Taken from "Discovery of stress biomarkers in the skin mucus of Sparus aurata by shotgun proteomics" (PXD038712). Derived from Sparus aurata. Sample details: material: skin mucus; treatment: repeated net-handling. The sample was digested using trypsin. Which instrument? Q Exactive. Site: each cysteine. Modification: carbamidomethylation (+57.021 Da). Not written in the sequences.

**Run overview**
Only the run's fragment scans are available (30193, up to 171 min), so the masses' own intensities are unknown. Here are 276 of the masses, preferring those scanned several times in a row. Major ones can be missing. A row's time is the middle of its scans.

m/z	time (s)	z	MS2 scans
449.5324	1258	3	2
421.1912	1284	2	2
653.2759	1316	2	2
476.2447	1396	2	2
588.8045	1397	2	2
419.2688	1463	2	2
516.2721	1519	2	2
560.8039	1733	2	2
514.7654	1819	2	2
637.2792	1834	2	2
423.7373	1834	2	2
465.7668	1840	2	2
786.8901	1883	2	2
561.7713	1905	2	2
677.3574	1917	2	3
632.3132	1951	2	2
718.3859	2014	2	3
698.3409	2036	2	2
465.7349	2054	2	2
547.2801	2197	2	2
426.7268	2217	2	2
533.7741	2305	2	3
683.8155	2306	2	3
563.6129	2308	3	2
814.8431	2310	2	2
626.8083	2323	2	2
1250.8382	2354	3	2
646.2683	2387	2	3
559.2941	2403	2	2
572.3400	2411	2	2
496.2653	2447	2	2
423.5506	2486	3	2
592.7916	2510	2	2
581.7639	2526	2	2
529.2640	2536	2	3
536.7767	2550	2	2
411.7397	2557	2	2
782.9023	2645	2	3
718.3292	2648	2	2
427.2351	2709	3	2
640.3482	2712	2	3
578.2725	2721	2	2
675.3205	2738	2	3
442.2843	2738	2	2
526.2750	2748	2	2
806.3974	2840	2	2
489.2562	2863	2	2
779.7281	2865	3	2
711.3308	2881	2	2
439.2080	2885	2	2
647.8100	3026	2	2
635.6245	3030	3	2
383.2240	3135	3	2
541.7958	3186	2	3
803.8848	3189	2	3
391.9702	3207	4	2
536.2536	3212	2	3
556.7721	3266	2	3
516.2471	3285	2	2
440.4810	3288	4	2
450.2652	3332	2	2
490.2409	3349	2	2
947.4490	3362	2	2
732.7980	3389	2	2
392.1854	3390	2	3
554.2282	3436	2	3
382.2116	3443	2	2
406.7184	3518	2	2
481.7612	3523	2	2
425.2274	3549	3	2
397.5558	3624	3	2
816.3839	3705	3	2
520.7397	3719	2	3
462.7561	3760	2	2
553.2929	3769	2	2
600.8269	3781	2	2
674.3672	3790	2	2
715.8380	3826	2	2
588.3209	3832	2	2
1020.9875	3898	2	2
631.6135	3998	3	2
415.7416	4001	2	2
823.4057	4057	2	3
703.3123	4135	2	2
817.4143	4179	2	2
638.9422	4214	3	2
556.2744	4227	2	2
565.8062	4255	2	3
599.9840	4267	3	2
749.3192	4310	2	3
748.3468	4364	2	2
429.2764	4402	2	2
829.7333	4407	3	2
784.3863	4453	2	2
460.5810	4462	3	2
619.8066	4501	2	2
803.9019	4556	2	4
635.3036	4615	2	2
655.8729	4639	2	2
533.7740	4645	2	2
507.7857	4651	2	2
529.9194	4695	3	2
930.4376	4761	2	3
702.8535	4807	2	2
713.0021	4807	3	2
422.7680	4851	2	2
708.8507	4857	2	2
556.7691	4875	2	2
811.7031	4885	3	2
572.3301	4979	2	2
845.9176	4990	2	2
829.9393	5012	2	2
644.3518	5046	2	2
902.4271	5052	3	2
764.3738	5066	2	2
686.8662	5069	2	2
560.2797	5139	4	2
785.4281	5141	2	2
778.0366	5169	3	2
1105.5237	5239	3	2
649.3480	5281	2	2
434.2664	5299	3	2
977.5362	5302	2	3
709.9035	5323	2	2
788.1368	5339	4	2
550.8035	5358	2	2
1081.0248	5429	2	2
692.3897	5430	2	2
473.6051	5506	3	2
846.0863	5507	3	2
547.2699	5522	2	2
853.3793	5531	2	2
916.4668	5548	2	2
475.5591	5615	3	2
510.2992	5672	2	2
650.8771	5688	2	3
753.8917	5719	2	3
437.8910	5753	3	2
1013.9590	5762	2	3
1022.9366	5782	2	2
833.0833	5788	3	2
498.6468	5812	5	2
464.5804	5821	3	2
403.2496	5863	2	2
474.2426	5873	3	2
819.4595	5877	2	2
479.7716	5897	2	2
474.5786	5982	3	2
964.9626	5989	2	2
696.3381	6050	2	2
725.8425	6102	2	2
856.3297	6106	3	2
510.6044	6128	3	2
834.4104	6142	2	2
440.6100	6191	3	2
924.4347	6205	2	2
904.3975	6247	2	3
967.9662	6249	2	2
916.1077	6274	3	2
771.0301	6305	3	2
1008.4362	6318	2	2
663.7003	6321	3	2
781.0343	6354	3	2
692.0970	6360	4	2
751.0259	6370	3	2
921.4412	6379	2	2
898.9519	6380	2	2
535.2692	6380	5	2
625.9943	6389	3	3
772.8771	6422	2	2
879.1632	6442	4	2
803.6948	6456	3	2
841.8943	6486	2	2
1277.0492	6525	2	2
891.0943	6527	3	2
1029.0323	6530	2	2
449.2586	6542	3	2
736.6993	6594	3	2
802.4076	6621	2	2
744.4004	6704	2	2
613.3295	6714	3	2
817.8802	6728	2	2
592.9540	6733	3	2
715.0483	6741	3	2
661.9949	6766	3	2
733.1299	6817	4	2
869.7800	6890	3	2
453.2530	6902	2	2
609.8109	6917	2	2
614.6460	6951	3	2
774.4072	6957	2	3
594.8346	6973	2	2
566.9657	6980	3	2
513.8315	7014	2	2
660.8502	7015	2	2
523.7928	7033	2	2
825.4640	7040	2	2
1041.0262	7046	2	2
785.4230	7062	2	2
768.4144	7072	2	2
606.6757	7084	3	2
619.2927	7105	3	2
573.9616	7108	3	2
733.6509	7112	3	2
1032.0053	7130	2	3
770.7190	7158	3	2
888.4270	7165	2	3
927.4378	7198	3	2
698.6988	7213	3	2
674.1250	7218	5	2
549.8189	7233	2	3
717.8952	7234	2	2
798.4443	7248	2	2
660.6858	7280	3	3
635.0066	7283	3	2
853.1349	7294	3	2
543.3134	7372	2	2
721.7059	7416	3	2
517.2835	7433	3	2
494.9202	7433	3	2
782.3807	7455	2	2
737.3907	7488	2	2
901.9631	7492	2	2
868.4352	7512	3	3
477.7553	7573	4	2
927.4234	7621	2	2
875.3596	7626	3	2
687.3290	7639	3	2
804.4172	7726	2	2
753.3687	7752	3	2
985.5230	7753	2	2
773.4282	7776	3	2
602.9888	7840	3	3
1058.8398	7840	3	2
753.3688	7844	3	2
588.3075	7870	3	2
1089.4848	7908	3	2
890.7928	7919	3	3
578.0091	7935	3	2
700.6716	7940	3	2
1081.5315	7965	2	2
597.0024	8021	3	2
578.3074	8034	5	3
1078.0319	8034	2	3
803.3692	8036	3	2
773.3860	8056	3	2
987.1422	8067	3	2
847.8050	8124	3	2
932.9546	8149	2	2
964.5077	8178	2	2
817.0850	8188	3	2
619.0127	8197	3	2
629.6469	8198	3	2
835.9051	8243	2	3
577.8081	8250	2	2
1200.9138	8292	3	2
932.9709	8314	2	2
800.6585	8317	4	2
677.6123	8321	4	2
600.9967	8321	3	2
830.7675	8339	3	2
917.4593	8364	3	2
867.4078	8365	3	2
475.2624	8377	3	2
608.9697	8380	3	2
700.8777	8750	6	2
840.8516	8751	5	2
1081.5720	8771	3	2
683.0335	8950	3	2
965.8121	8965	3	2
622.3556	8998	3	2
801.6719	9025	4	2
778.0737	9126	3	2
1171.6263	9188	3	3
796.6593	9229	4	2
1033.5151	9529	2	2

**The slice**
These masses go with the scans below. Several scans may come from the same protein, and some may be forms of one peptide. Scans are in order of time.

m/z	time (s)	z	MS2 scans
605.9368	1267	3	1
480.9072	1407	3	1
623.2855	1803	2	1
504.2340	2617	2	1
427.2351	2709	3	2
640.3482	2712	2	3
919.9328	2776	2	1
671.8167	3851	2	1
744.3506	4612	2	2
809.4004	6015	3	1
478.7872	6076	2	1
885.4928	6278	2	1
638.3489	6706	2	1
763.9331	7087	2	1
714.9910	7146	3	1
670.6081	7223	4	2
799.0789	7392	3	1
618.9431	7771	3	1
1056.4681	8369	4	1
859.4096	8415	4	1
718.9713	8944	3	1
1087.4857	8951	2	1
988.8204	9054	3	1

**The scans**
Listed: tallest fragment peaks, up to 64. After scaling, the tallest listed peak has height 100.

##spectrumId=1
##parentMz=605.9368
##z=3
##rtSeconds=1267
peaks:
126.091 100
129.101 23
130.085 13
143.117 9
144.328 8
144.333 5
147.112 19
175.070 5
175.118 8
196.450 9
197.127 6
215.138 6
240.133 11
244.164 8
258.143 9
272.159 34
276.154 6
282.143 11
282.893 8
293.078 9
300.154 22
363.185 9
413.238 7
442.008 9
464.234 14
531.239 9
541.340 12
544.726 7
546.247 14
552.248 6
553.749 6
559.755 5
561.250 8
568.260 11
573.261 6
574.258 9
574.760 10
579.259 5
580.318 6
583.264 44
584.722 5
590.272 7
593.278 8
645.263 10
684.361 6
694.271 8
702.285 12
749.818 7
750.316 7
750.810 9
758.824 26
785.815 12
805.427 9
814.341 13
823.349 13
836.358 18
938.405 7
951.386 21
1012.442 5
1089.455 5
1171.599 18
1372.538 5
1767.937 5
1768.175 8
ID: not identified

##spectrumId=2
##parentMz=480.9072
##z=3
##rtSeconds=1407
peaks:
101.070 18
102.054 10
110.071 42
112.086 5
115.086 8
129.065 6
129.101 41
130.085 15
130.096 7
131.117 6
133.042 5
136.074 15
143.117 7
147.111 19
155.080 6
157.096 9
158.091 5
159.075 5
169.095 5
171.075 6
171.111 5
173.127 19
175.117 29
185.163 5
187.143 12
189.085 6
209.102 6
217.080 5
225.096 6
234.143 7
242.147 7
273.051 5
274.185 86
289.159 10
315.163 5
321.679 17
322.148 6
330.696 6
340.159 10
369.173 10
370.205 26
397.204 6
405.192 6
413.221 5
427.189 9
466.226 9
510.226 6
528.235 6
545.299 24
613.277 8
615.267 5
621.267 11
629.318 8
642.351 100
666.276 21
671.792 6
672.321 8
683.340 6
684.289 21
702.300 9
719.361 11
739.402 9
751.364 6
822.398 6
ID: TTHSTSSPPGVDVR
Estimated confidence: confident
Also possible: none
Identified fragments:
y1 175.117
y2 274.185
y5 545.299
y6 642.351
y6++ 321.679
y7 739.402
y7++ 370.205
b3 340.159
b4 427.189
b5 528.235
b6 615.267
b7 702.300
y1-NH3 158.091
b3-H2O 322.148
b5-H2O 510.226
b7-H2O 684.289
internal GV-CO 129.101
internal PG 155.080
internal GV 157.096
internal ST-H2O 171.075
internal ST 189.085
internal HS 225.096
internal SSPP 369.173
internal PPGVD 466.226
Imm-H 110.071
Imm-R-NH3 112.086

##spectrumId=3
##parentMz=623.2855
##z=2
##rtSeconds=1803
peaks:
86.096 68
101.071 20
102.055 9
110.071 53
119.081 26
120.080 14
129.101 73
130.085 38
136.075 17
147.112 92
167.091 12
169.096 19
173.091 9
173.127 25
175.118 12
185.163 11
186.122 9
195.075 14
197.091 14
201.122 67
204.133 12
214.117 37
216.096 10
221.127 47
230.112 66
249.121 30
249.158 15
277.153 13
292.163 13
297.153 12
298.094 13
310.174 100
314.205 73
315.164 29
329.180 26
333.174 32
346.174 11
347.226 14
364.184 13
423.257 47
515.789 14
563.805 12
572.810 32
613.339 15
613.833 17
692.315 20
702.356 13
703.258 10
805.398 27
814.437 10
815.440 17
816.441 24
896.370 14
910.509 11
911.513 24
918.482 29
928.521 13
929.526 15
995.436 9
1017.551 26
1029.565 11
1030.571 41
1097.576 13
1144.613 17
ID: HCFSNGPIEGK
Estimated confidence: confident
Also possible: none
Identified fragments:
y1 147.112
y2 204.133
y3 333.174
b2 298.094
b6 703.258
y1-H2O 129.101
y1-NH3 130.085
y2-H2O 186.122
y3-H2O 315.164
b8-NH3 896.370
Imm-L/I 86.096
Imm-E 102.055
Imm-H 110.071
Imm-F 120.080

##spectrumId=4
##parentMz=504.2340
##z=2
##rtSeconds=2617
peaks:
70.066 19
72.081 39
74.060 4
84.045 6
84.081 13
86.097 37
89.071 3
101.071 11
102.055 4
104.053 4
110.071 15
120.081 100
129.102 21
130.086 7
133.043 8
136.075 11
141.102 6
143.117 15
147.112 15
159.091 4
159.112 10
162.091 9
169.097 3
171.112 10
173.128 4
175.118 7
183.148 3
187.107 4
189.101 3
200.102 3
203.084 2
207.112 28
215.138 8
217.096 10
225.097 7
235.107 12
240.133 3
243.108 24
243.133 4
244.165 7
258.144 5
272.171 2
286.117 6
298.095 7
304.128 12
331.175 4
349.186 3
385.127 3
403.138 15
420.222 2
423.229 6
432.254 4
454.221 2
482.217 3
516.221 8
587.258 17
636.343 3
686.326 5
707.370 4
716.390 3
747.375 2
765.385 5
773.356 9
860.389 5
ID: FSSVALCHS
Estimated confidence: confident
Also possible: none
Identified fragments:
y2 243.108
y3 403.138
y4 516.221
y5 587.258
y6 686.326
y7 773.356
y8 860.389
b2 235.107
y2-H2O 225.097
y3-H2O 385.127
b2-H2O 217.096
b3-H2O 304.128
a2 207.112
internal VA-CO 143.117
internal SV-CO 159.112
internal SV-H2O 169.097
internal VA 171.112
internal SV 187.107
internal SVA-H2O 240.133
internal SVA 258.144
internal CH 298.095
internal ALCH 482.217
Imm-V 72.081
Imm-L/I 86.097
Imm-H 110.071
Imm-F 120.081
Imm-C(cam) 133.043

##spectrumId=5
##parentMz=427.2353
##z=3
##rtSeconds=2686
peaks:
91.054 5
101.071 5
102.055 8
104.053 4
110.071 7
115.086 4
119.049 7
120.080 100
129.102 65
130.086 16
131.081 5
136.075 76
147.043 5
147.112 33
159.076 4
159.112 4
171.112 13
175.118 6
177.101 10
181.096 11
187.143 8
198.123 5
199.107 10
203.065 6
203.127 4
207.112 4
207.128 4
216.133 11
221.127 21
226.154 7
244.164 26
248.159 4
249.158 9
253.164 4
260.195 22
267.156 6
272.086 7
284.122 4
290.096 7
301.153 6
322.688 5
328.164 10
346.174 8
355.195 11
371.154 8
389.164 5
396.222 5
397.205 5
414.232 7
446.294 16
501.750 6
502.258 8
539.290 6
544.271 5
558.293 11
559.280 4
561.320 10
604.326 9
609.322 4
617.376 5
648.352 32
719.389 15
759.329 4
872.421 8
ID: SKPTFASDSVLK
Estimated confidence: confident
Also possible: none
Identified fragments:
y1 147.112
y2 260.195
y4 446.294
y5 561.320
y6 648.352
y7 719.389
b2 216.133
b4 414.232
y1-H2O 129.102
y1-NH3 130.086
b2-H2O 198.123
b2-NH3 199.107
b4-H2O 396.222
b4-NH3 397.205
b5-NH3 544.271
b10-H2O++ 501.750
internal AS-CO 131.081
internal AS 159.076
internal SD 203.065
internal KP 226.154
internal SDS-H2O 272.086
internal SDS 290.096
internal PTF-H2O 328.164
internal PTF 346.174
internal SDSV 389.164
Imm-F 120.080

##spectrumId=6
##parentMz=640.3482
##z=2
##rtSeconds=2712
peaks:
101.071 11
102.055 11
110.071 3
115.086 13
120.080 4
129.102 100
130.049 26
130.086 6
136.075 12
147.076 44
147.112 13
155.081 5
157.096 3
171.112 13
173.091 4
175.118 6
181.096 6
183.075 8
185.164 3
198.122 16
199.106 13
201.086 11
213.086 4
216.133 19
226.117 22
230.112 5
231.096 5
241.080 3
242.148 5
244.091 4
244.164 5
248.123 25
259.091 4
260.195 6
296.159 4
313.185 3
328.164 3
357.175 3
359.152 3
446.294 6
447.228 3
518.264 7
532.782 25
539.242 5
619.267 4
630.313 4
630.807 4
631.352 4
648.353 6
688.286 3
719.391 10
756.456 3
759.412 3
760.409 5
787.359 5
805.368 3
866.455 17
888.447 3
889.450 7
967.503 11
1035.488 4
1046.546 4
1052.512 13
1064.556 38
The same neutral mass as scan 5, at another charge and at about the same time. Recurring here: that scan's b2, y1, y2, y4, y6 and y7.
ID: SKPTFASDSVLK
Estimated confidence: confident
Also possible: none
Identified fragments:
y1 147.112
y2 260.195
y4 446.294
y6 648.353
y7 719.391
y8 866.455
y9 967.503
y10 1064.556
y10++ 532.782
b2 216.133
b3 313.185
y1-H2O 129.102
y1-NH3 130.086
y10-H2O 1046.546
b2-H2O 198.122
b2-NH3 199.106
b3-NH3 296.159
internal PTFASD 619.267
Imm-F 120.080

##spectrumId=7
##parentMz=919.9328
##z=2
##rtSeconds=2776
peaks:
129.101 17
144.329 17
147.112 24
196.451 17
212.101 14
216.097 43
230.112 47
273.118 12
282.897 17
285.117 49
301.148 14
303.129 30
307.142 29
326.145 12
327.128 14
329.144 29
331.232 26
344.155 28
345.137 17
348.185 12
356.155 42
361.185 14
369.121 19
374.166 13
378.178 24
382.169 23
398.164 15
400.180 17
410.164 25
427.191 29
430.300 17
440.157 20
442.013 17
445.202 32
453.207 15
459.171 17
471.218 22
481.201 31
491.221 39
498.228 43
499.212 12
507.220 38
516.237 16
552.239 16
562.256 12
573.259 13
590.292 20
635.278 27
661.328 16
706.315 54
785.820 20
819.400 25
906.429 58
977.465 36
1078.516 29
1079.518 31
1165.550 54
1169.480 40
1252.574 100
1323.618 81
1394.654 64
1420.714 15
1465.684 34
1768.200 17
ID: TNSAAAASSTASLAQEACK
Estimated confidence: confident
Also possible: none
Identified fragments:
y1 147.112
y2 307.142
y3 378.178
y4 507.220
y5 635.278
y6 706.315
y7 819.400
y8 906.429
y9 977.465
y10 1078.516
y11 1165.550
y12 1252.574
y13 1323.618
y14 1394.654
y15 1465.684
b2 216.097
b3 303.129
b4 374.166
b5 445.202
b6 516.237
y1-H2O 129.101
b3-H2O 285.117
b4-H2O 356.155
b5-H2O 427.191
b6-H2O 498.228
b6-NH3 499.212
internal SAA-H2O 212.101
internal SAA 230.112
internal NSA 273.118
internal SAAA 301.148
internal AQE 329.144
internal NSAA 344.155
internal AQEA 400.180
y10 isotope 1079.518

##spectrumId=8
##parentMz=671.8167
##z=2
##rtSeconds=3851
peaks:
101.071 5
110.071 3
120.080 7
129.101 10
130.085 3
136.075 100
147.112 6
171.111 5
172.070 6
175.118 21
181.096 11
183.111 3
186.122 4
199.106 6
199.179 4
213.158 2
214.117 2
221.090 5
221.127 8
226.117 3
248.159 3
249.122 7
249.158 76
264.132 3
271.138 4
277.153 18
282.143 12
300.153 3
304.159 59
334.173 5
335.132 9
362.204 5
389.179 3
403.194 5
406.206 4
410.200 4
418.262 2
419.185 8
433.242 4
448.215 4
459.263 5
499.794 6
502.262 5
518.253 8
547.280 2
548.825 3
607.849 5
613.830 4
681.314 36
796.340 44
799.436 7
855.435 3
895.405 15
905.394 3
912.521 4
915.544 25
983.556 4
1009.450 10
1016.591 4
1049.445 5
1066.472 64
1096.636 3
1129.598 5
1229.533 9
ID: LYGNVDYVDER
Estimated confidence: confident
Also possible: none
Identified fragments:
y1 175.118
y2 304.159
y3 419.185
y4 518.253
y5 681.314
y6 796.340
y7 895.405
y8 1009.450
y9 1066.472
y10 1229.533
b2 277.153
b3 334.173
b4 448.215
b5 547.280
y9-NH3 1049.445
a2 249.158
internal GN 172.070
internal NV-CO 186.122
internal NV 214.117
internal YG 221.090
internal GNV 271.138
internal YGN 335.132
Imm-Y 136.075

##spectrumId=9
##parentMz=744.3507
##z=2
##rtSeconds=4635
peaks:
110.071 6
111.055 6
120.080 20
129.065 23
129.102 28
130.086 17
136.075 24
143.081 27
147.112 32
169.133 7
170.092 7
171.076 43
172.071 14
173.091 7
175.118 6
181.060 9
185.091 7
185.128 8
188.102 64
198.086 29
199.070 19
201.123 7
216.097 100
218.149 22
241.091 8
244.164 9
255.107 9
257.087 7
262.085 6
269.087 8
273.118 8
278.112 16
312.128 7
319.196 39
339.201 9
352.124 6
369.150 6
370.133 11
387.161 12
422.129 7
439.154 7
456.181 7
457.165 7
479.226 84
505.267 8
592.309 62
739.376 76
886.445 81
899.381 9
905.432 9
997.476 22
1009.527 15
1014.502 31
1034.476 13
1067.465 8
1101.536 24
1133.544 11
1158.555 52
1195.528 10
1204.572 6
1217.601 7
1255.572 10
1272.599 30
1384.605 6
ID: NTNGSQFFLCTAK
Estimated confidence: confident
Also possible: none
Identified fragments:
y1 147.112
y2 218.149
y3 319.196
y4 479.226
y5 592.309
y6 739.376
y7 886.445
y8 1014.502
y9 1101.536
y10 1158.555
y11 1272.599
b2 216.097
b4 387.161
y1-H2O 129.102
y1-NH3 130.086
y2-NH3 201.123
y8-NH3 997.476
y11-NH3 1255.572
b2-H2O 198.086
b2-NH3 199.070
b3-H2O 312.128
b4-H2O 369.150
b4-NH3 370.133
b5-H2O 456.181
b5-NH3 457.165
a2 188.102
internal NG 172.071
internal TA 173.091
internal TNG-H2O 255.107
internal CT 262.085
internal TNG 273.118
Imm-F 120.080

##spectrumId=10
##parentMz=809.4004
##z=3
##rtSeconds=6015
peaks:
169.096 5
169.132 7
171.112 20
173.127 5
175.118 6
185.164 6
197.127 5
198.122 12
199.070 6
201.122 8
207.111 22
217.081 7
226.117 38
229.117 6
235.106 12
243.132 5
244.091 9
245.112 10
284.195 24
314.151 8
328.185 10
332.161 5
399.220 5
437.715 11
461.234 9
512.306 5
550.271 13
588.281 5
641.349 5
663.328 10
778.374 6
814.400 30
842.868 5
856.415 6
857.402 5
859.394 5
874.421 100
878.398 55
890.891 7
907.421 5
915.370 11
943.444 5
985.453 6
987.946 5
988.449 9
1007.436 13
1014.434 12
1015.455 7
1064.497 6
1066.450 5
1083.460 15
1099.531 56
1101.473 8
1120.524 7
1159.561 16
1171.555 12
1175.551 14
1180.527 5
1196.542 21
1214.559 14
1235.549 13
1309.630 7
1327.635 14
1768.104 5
ID: ENFCNIHVSLIPQPNTTGEQK
Estimated confidence: fairly confident
Also possible: none
Identified fragments:
y4 461.234
y6 663.328
y8 874.421
y8++ 437.715
y10 1099.531
y10++ 550.271
b2 244.091
b7 915.370
b8 1014.434
b9 1101.473
b10 1214.559
b11 1327.635
y8-H2O 856.415
y8-NH3 857.402
y9-NH3 985.453
b9-H2O 1083.460
b10-H2O 1196.542
b11-H2O 1309.630
internal SL-CO 173.127
internal PQ-CO 198.122
internal SL 201.122
internal PQ 226.117

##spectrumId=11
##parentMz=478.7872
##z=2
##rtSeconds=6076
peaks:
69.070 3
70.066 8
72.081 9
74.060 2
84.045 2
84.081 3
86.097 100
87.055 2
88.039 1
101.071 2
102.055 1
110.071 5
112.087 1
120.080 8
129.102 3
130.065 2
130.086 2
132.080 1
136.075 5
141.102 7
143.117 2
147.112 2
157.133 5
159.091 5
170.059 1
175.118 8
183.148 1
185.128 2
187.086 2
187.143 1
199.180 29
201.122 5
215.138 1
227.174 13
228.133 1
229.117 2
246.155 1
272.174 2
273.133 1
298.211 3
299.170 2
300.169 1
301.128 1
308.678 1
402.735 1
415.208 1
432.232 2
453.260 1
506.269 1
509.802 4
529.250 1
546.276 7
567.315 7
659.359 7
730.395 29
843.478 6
ID: ILAINWAR
Estimated confidence: confident
Also possible: none
Identified fragments:
y1 175.118
y2 246.155
y3 432.232
y4 546.276
y5 659.359
y6 730.395
y7 843.478
b2 227.174
b3 298.211
y3-NH3 415.208
y4-NH3 529.250
a2 199.180
internal LA-CO 157.133
internal LA 185.128
internal IN 228.133
internal NW-CO 273.133
internal AIN 299.170
internal NW 301.128
Imm-L/I 86.097
Imm-N 87.055
Imm-R-NH3 112.087
Imm-W 159.091

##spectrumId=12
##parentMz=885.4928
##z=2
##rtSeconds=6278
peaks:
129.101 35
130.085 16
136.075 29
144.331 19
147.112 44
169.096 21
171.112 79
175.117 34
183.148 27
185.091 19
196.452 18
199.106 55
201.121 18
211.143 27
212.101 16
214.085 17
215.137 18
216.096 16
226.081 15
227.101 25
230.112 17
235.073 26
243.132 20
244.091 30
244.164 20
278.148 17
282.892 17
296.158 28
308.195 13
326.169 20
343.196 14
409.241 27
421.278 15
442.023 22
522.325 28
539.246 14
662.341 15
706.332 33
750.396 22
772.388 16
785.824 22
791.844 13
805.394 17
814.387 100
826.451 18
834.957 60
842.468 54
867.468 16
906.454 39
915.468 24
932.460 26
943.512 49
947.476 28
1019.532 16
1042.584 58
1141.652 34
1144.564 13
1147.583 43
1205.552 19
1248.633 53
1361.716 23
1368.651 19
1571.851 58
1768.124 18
ID: TPPLLTGALTVSTQNEK
Estimated confidence: fairly confident
Also possible: none
Identified fragments:
y1 147.112
y6 706.332
y7 805.394
y8 906.454
y9 1019.532
y11 1147.583
y12 1248.633
y13 1361.716
y15 1571.851
y16++ 834.957
b2 199.106
b3 296.158
b4 409.241
b5 522.325
y1-H2O 129.101
y1-NH3 130.085
b3-H2O 278.148
a2 171.112
internal TGA-H2O 212.101
internal TGA 230.112
internal PPL 308.195
internal LTGA 343.196
internal PPLL 421.278

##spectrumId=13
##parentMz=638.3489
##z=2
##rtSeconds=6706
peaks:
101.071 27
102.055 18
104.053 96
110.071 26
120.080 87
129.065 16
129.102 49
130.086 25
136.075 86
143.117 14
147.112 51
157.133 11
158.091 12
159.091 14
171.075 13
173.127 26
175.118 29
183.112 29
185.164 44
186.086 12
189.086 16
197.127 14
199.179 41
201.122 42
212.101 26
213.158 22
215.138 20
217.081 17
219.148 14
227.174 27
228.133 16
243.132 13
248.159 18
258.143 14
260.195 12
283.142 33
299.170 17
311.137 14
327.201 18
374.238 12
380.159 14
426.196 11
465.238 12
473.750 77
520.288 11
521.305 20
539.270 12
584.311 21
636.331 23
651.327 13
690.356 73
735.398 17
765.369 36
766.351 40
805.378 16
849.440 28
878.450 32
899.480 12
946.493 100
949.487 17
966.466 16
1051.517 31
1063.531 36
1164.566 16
ID: VLNALNMTMIR
Estimated confidence: confident
Also possible: none
Identified fragments:
y1 175.118
y4 520.288
y5 651.327
y6 765.369
y7 878.450
y8 949.487
y9 1063.531
b2 213.158
b3 327.201
y1-NH3 158.091
a2 185.164
internal LNA 299.170
Imm-M 104.053

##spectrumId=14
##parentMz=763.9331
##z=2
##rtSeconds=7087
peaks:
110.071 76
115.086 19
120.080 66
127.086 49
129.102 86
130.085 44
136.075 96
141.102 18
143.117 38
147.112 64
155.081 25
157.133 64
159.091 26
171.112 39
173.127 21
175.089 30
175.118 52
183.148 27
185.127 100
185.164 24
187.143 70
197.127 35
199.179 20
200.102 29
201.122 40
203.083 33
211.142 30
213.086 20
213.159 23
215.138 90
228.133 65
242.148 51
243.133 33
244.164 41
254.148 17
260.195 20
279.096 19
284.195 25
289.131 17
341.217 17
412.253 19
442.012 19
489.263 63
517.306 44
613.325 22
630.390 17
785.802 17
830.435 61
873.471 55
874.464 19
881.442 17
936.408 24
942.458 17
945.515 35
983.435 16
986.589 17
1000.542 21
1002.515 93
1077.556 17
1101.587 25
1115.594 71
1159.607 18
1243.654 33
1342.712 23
ID: AIVQLENEITQLR
Estimated confidence: confident
Also possible: none
Identified fragments:
y1 175.118
y4 517.306
y5 630.390
y7 873.471
y8 1002.515
y9 1115.594
y10 1243.654
b2 185.127
b3 284.195
b4 412.253
y10-H2O++ 613.325
a2 157.133
internal IVQ 341.217

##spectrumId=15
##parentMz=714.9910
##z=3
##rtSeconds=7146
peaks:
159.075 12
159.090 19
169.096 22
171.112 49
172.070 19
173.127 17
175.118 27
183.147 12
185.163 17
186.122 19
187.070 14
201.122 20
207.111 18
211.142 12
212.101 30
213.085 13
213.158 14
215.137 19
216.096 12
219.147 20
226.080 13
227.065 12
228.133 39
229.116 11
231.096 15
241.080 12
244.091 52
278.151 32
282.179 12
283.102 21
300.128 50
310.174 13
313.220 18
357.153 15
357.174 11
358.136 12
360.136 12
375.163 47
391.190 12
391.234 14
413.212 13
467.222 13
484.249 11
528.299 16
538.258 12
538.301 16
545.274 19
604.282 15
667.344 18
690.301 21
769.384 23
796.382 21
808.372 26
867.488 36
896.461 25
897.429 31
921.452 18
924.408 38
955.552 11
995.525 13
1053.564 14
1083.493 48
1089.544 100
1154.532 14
ID: NGQLAATMDSAGETEEFIMK
Estimated confidence: confident
Also possible: none
Identified fragments:
y2 278.151
y3 391.234
y4 538.301
y5 667.344
y6 796.382
y7 897.429
y9 1083.493
y10 1154.532
b2 172.070
b3 300.128
b4 413.212
b5 484.249
b3-NH3 283.102
b5-NH3 467.222
b6-NH3 538.258
internal SAG 216.096
internal ETE 360.136

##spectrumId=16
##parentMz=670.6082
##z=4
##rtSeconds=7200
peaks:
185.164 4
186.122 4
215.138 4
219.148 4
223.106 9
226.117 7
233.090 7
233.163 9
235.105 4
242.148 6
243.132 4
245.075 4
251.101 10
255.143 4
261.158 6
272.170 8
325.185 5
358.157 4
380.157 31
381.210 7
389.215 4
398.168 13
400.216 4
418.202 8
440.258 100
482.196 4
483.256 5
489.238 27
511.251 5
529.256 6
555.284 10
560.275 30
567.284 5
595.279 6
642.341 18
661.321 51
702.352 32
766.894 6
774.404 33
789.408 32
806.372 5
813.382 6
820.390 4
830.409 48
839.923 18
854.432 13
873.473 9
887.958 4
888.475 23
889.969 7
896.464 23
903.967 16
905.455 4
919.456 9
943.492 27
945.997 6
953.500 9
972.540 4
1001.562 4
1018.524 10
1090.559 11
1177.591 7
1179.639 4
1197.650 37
ID: VGKDELFVLEQSHPQVVLTAANER
Estimated confidence: confident
Also possible: none
Identified fragments:
y3 418.202
y4 489.238
y5 560.275
y6 661.321
y7 774.404
y8 873.473
y9 972.540
y11 1197.650
y15++ 839.923
y16++ 896.464
y17++ 945.997
b4 400.216
b5 529.256
b6 642.341
b7 789.408
b8 888.475
b9 1001.562
b15++ 854.432
b16++ 903.967
b17++ 953.500
y11-H2O 1179.639
y14-NH3++ 766.894
y16-NH3++ 887.958
b5-H2O 511.251
internal GK 186.122
internal LT 215.138
internal PQ 226.117
internal LF-CO 233.163
internal EL 243.132
internal DE 245.075
internal LF 261.158
internal PQV 325.185
internal DEL 358.157
internal EQSH 482.196

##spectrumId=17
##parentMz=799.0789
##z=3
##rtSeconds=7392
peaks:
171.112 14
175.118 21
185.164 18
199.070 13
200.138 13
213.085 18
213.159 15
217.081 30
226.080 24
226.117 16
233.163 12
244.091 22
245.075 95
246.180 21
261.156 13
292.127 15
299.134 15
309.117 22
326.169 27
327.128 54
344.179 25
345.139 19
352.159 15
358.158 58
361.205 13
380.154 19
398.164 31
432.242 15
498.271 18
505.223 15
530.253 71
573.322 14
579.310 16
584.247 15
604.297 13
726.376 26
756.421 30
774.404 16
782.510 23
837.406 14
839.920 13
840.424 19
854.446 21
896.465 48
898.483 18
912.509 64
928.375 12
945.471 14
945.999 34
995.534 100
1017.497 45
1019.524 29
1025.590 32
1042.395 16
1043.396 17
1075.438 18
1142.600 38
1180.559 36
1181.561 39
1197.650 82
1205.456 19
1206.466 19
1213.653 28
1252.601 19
Relative to scan 16, this peptide measures about 284.19 Da lighter. Recurring here: that scan's y7, y11, y15++, y16++ and y17++. Shifted by that mass: scan 16's b5 to 245.075 (b2 here), b6 to 358.158 (b3 here), b7 to 505.223 (b4 here), b8 to 604.297 (b5 here).
ID: DELFVLEQSHPQVVLTAANER
Estimated confidence: fairly confident
Also possible: none
Identified fragments:
y1 175.118
y7 774.404
y11 1197.650
y15++ 839.920
y16++ 896.465
y17++ 945.999
y18++ 1019.524
b2 245.075
b3 358.158
b4 505.223
b5 604.297
b10-H2O 1180.559
b17-NH3++ 945.471
a2 217.081
internal EQS-H2O 327.128
internal EQS 345.139
y15++ isotope 840.424
b10-H2O isotope 1181.561

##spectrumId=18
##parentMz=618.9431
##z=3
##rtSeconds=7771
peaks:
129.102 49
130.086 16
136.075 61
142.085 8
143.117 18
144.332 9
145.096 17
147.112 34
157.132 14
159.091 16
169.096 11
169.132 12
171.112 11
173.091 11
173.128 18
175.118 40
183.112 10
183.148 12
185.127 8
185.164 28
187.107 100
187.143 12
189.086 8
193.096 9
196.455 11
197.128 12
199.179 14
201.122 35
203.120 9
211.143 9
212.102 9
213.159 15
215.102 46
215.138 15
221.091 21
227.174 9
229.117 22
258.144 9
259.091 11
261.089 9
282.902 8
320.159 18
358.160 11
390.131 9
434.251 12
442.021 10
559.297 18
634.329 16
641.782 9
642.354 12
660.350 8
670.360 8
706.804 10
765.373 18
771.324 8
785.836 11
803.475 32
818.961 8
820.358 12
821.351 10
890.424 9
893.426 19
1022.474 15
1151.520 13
ID: DVVEEMEEQMAEMKR picked at isotope +1
Estimated confidence: confident
Also possible: none
Identified fragments:
y1 175.118
y3 434.251
y5 634.329
y6 765.373
y7 893.426
y8 1022.474
y9 1151.520
y10++ 641.782
y13++ 820.358
b2 215.102
a2 187.107
internal VEE 358.160
internal EEM 390.131

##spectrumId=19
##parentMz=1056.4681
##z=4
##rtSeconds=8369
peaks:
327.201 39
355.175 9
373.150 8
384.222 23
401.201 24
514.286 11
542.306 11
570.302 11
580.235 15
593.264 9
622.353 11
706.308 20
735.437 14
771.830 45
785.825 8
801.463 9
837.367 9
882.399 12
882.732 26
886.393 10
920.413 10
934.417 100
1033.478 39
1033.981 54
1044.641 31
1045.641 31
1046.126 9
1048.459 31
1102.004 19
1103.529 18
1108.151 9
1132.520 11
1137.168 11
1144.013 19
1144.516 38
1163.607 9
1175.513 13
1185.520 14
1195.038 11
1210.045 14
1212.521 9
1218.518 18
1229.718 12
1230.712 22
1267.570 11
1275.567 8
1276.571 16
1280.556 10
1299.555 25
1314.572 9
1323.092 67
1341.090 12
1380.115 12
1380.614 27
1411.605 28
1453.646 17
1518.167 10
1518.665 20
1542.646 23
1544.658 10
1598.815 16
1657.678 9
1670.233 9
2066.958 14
ID: NVLGWEDAN[Deamidated]STEFNPESEHPVVIDMPEHNPGQMGGTMR
Estimated confidence: tentative
Also possible: NVLGWEDANSTEFNPESEHPVVIDMPEHNPGQMGGTMR picked at isotope +1, doubtful
Deamidation and a 13C precursor both add about 1 Da.
Identified fragments (first sequence):
y8 837.367
y9 934.417
y10 1048.459
y11 1185.520
y11++ 593.264
y12 1314.572
y13 1411.605
y13++ 706.308
y14 1542.646
y14++ 771.830
y15 1657.678
y19++ 1033.478
y20++ 1102.004
y22++ 1210.045
y24++ 1323.092
y24+++ 882.399
y25++ 1380.115
y25+++ 920.413
y26++ 1453.646
y27++ 1518.167
y28+++ 1046.126
y31+++ 1137.168
y32+++ 1175.513
y33+++ 1218.518
y34+++ 1280.556
y35+++ 1299.555
b3 327.201
b4 384.222
b5 570.302
b24++ 1341.090
a5 542.306
internal GWE 373.150
internal PESEH 580.235
y24+++ isotope 882.732
y19++ isotope 1033.981
y25++ isotope 1380.614
y27++ isotope 1518.665

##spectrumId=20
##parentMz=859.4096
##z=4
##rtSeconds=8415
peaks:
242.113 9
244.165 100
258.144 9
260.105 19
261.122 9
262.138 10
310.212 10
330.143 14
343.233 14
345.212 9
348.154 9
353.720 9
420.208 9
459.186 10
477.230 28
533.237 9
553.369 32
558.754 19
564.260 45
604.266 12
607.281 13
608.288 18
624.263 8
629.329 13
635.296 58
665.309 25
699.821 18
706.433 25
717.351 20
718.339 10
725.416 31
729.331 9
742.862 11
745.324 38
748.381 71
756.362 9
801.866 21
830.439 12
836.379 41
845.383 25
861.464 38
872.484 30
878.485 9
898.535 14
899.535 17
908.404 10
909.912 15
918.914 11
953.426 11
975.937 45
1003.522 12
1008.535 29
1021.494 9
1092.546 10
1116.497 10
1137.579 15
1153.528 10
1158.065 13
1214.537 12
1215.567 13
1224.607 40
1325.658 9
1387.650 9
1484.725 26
ID: PSHAVDAHTAEVNCLSFNPYSEFILASGSADK
Estimated confidence: confident
Also possible: none
Identified fragments:
y2 262.138
y4 420.208
y5 477.230
y6 564.260
y7 635.296
y8 748.381
y9 861.464
y10 1008.535
y11 1137.579
y12 1224.607
y14 1484.725
y14++ 742.862
b6 607.281
b11 1116.497
b11++ 558.754
b12 1215.567
b12++ 608.288
b13++ 665.309
b14++ 745.324
b15++ 801.866
b16++ 845.383
b17++ 918.914
b18++ 975.937
b16-H2O++ 836.379
b17-H2O++ 909.912
internal PY 261.122
internal PYS-H2O 330.143
internal PYS 348.154
internal PYSEF 624.263

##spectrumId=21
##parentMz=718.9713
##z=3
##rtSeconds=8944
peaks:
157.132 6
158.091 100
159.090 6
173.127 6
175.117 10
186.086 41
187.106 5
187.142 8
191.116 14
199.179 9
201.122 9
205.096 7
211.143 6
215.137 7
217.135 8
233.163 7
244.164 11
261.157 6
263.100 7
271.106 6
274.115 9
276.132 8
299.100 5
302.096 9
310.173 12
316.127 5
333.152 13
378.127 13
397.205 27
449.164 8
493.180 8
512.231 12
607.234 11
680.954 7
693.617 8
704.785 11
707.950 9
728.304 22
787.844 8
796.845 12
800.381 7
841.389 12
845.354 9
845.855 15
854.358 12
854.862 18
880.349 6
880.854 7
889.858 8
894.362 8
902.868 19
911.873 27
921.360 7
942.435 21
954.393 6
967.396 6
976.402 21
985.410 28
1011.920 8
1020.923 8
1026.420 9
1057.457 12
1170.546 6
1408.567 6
ID: unknown

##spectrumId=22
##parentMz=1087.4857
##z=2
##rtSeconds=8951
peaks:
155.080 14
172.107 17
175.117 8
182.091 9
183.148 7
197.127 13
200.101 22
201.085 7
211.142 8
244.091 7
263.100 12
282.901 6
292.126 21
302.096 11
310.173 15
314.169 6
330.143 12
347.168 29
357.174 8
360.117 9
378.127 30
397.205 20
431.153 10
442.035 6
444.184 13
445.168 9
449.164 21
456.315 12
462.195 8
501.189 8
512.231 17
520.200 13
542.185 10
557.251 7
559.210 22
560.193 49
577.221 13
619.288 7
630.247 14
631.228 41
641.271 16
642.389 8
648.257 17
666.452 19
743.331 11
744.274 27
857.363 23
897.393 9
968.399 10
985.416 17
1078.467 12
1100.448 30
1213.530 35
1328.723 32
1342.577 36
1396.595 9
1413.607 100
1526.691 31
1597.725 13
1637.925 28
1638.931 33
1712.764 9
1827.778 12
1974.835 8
ID: unknown

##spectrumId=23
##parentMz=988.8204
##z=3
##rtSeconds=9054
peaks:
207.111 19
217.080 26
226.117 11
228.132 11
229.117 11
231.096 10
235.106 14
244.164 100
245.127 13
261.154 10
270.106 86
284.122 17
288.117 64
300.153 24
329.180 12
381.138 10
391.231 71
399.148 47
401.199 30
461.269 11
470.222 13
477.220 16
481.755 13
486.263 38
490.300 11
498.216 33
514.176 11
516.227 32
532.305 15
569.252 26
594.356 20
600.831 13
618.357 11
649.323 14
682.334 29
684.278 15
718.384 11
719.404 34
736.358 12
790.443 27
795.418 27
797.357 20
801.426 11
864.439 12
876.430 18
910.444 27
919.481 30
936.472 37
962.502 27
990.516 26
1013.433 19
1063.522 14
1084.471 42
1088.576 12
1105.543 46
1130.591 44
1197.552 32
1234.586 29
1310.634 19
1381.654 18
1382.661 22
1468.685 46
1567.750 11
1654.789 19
ID: DTALDPGEDVALLSVSFEDAEATQVFPK
Estimated confidence: confident
Also possible: none
Identified fragments:
y2 244.164
y3 391.231
y4 490.300
y5 618.357
y6 719.404
y7 790.443
y8 919.481
y9 990.516
y10 1105.543
y11 1234.586
y12 1381.654
y13 1468.685
y14 1567.750
y15 1654.789
b2 217.080
b3 288.117
b4 401.199
b5 516.227
b10 1013.433
b11 1084.471
b12 1197.552
b13 1310.634
b3-H2O 270.106
b5-H2O 498.216
internal SF-CO 207.111
internal QV 228.132
internal LD 229.117
internal SF 235.106
internal FP 245.127
internal PGE 284.122
internal ALD 300.153
internal TQV 329.180
internal DPGE 399.148
internal PGEDVA 569.252
y12 isotope 1382.661

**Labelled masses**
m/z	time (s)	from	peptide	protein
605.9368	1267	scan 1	unassigned	-
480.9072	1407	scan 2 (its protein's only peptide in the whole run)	TTHSTSSPPGVDVR	PLA2G15 (rests on one peptide)
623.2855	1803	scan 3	HCFSNGPIEGK	Cytosolic phospholipase A2 gamma-like (A0A671V3Z8)
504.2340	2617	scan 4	FSSVALCHS	UCHL1
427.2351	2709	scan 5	SKPTFASDSVLK	UCHL1
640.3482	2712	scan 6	SKPTFASDSVLK	UCHL1
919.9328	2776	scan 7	TNSAAAASSTASLAQEACK	camk2g
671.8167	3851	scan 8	LYGNVDYVDER	CTPS1
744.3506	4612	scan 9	NTNGSQFFLCTAK	Peptidyl-prolyl cis-trans isomerase (A0A671YP63)
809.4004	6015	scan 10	ENFCNIHVSLIPQPNTTGEQK	CTPS1
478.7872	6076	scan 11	ILAINWAR	CTPS1
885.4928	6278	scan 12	TPPLLTGALTVSTQNEK	Ependymin-1-like (A0A671XUL0)
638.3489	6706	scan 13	VLNALNMTMIR	HIBCH
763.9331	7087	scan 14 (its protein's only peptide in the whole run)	AIVQLENEITQLR	BCAS2 (rests on one peptide)
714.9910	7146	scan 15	NGQLAATMDSAGETEEFIMK	FSCN1
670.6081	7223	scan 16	VGKDELFVLEQSHPQVVLTAANER	FSCN1
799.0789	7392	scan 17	DELFVLEQSHPQVVLTAANER	FSCN1
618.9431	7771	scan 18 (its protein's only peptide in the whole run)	DVVEEMEEQMAEMKR picked at isotope +1	LRRFIP2 (rests on one peptide)
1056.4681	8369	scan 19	NVLGWEDAN[Deamidated]STEFNPESEHPVVIDMPEHNPGQMGGTMR (uncertain)	CTPS1, if the peptide is right
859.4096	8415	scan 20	PSHAVDAHTAEVNCLSFNPYSEFILASGSADK	RBBP7
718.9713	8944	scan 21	unassigned	-
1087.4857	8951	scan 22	unassigned	-
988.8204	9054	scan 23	DTALDPGEDVALLSVSFEDAEATQVFPK	BABAM2

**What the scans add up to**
- Scans 4, 5 and 6: 2 peptides of Ubiquitin carboxyl-terminal hydrolase (UCHL1, A0A671YXK2). These scans cover residues 101-112 and 212-220 of its 220 residues.
- Scans 8, 10 and 11: 3 peptides of CTP synthase (CTPS1, A0A671WKC8). These scans cover residues 185-205, 394-401 and 479-489 of its 601 residues. Scan 19 may belong here too.
- Scans 15, 16 and 17: 3 peptides of Fascin (FSCN1, A0A671WDE7). These scans cover residues 250-273 and 362-381 of its 497 residues.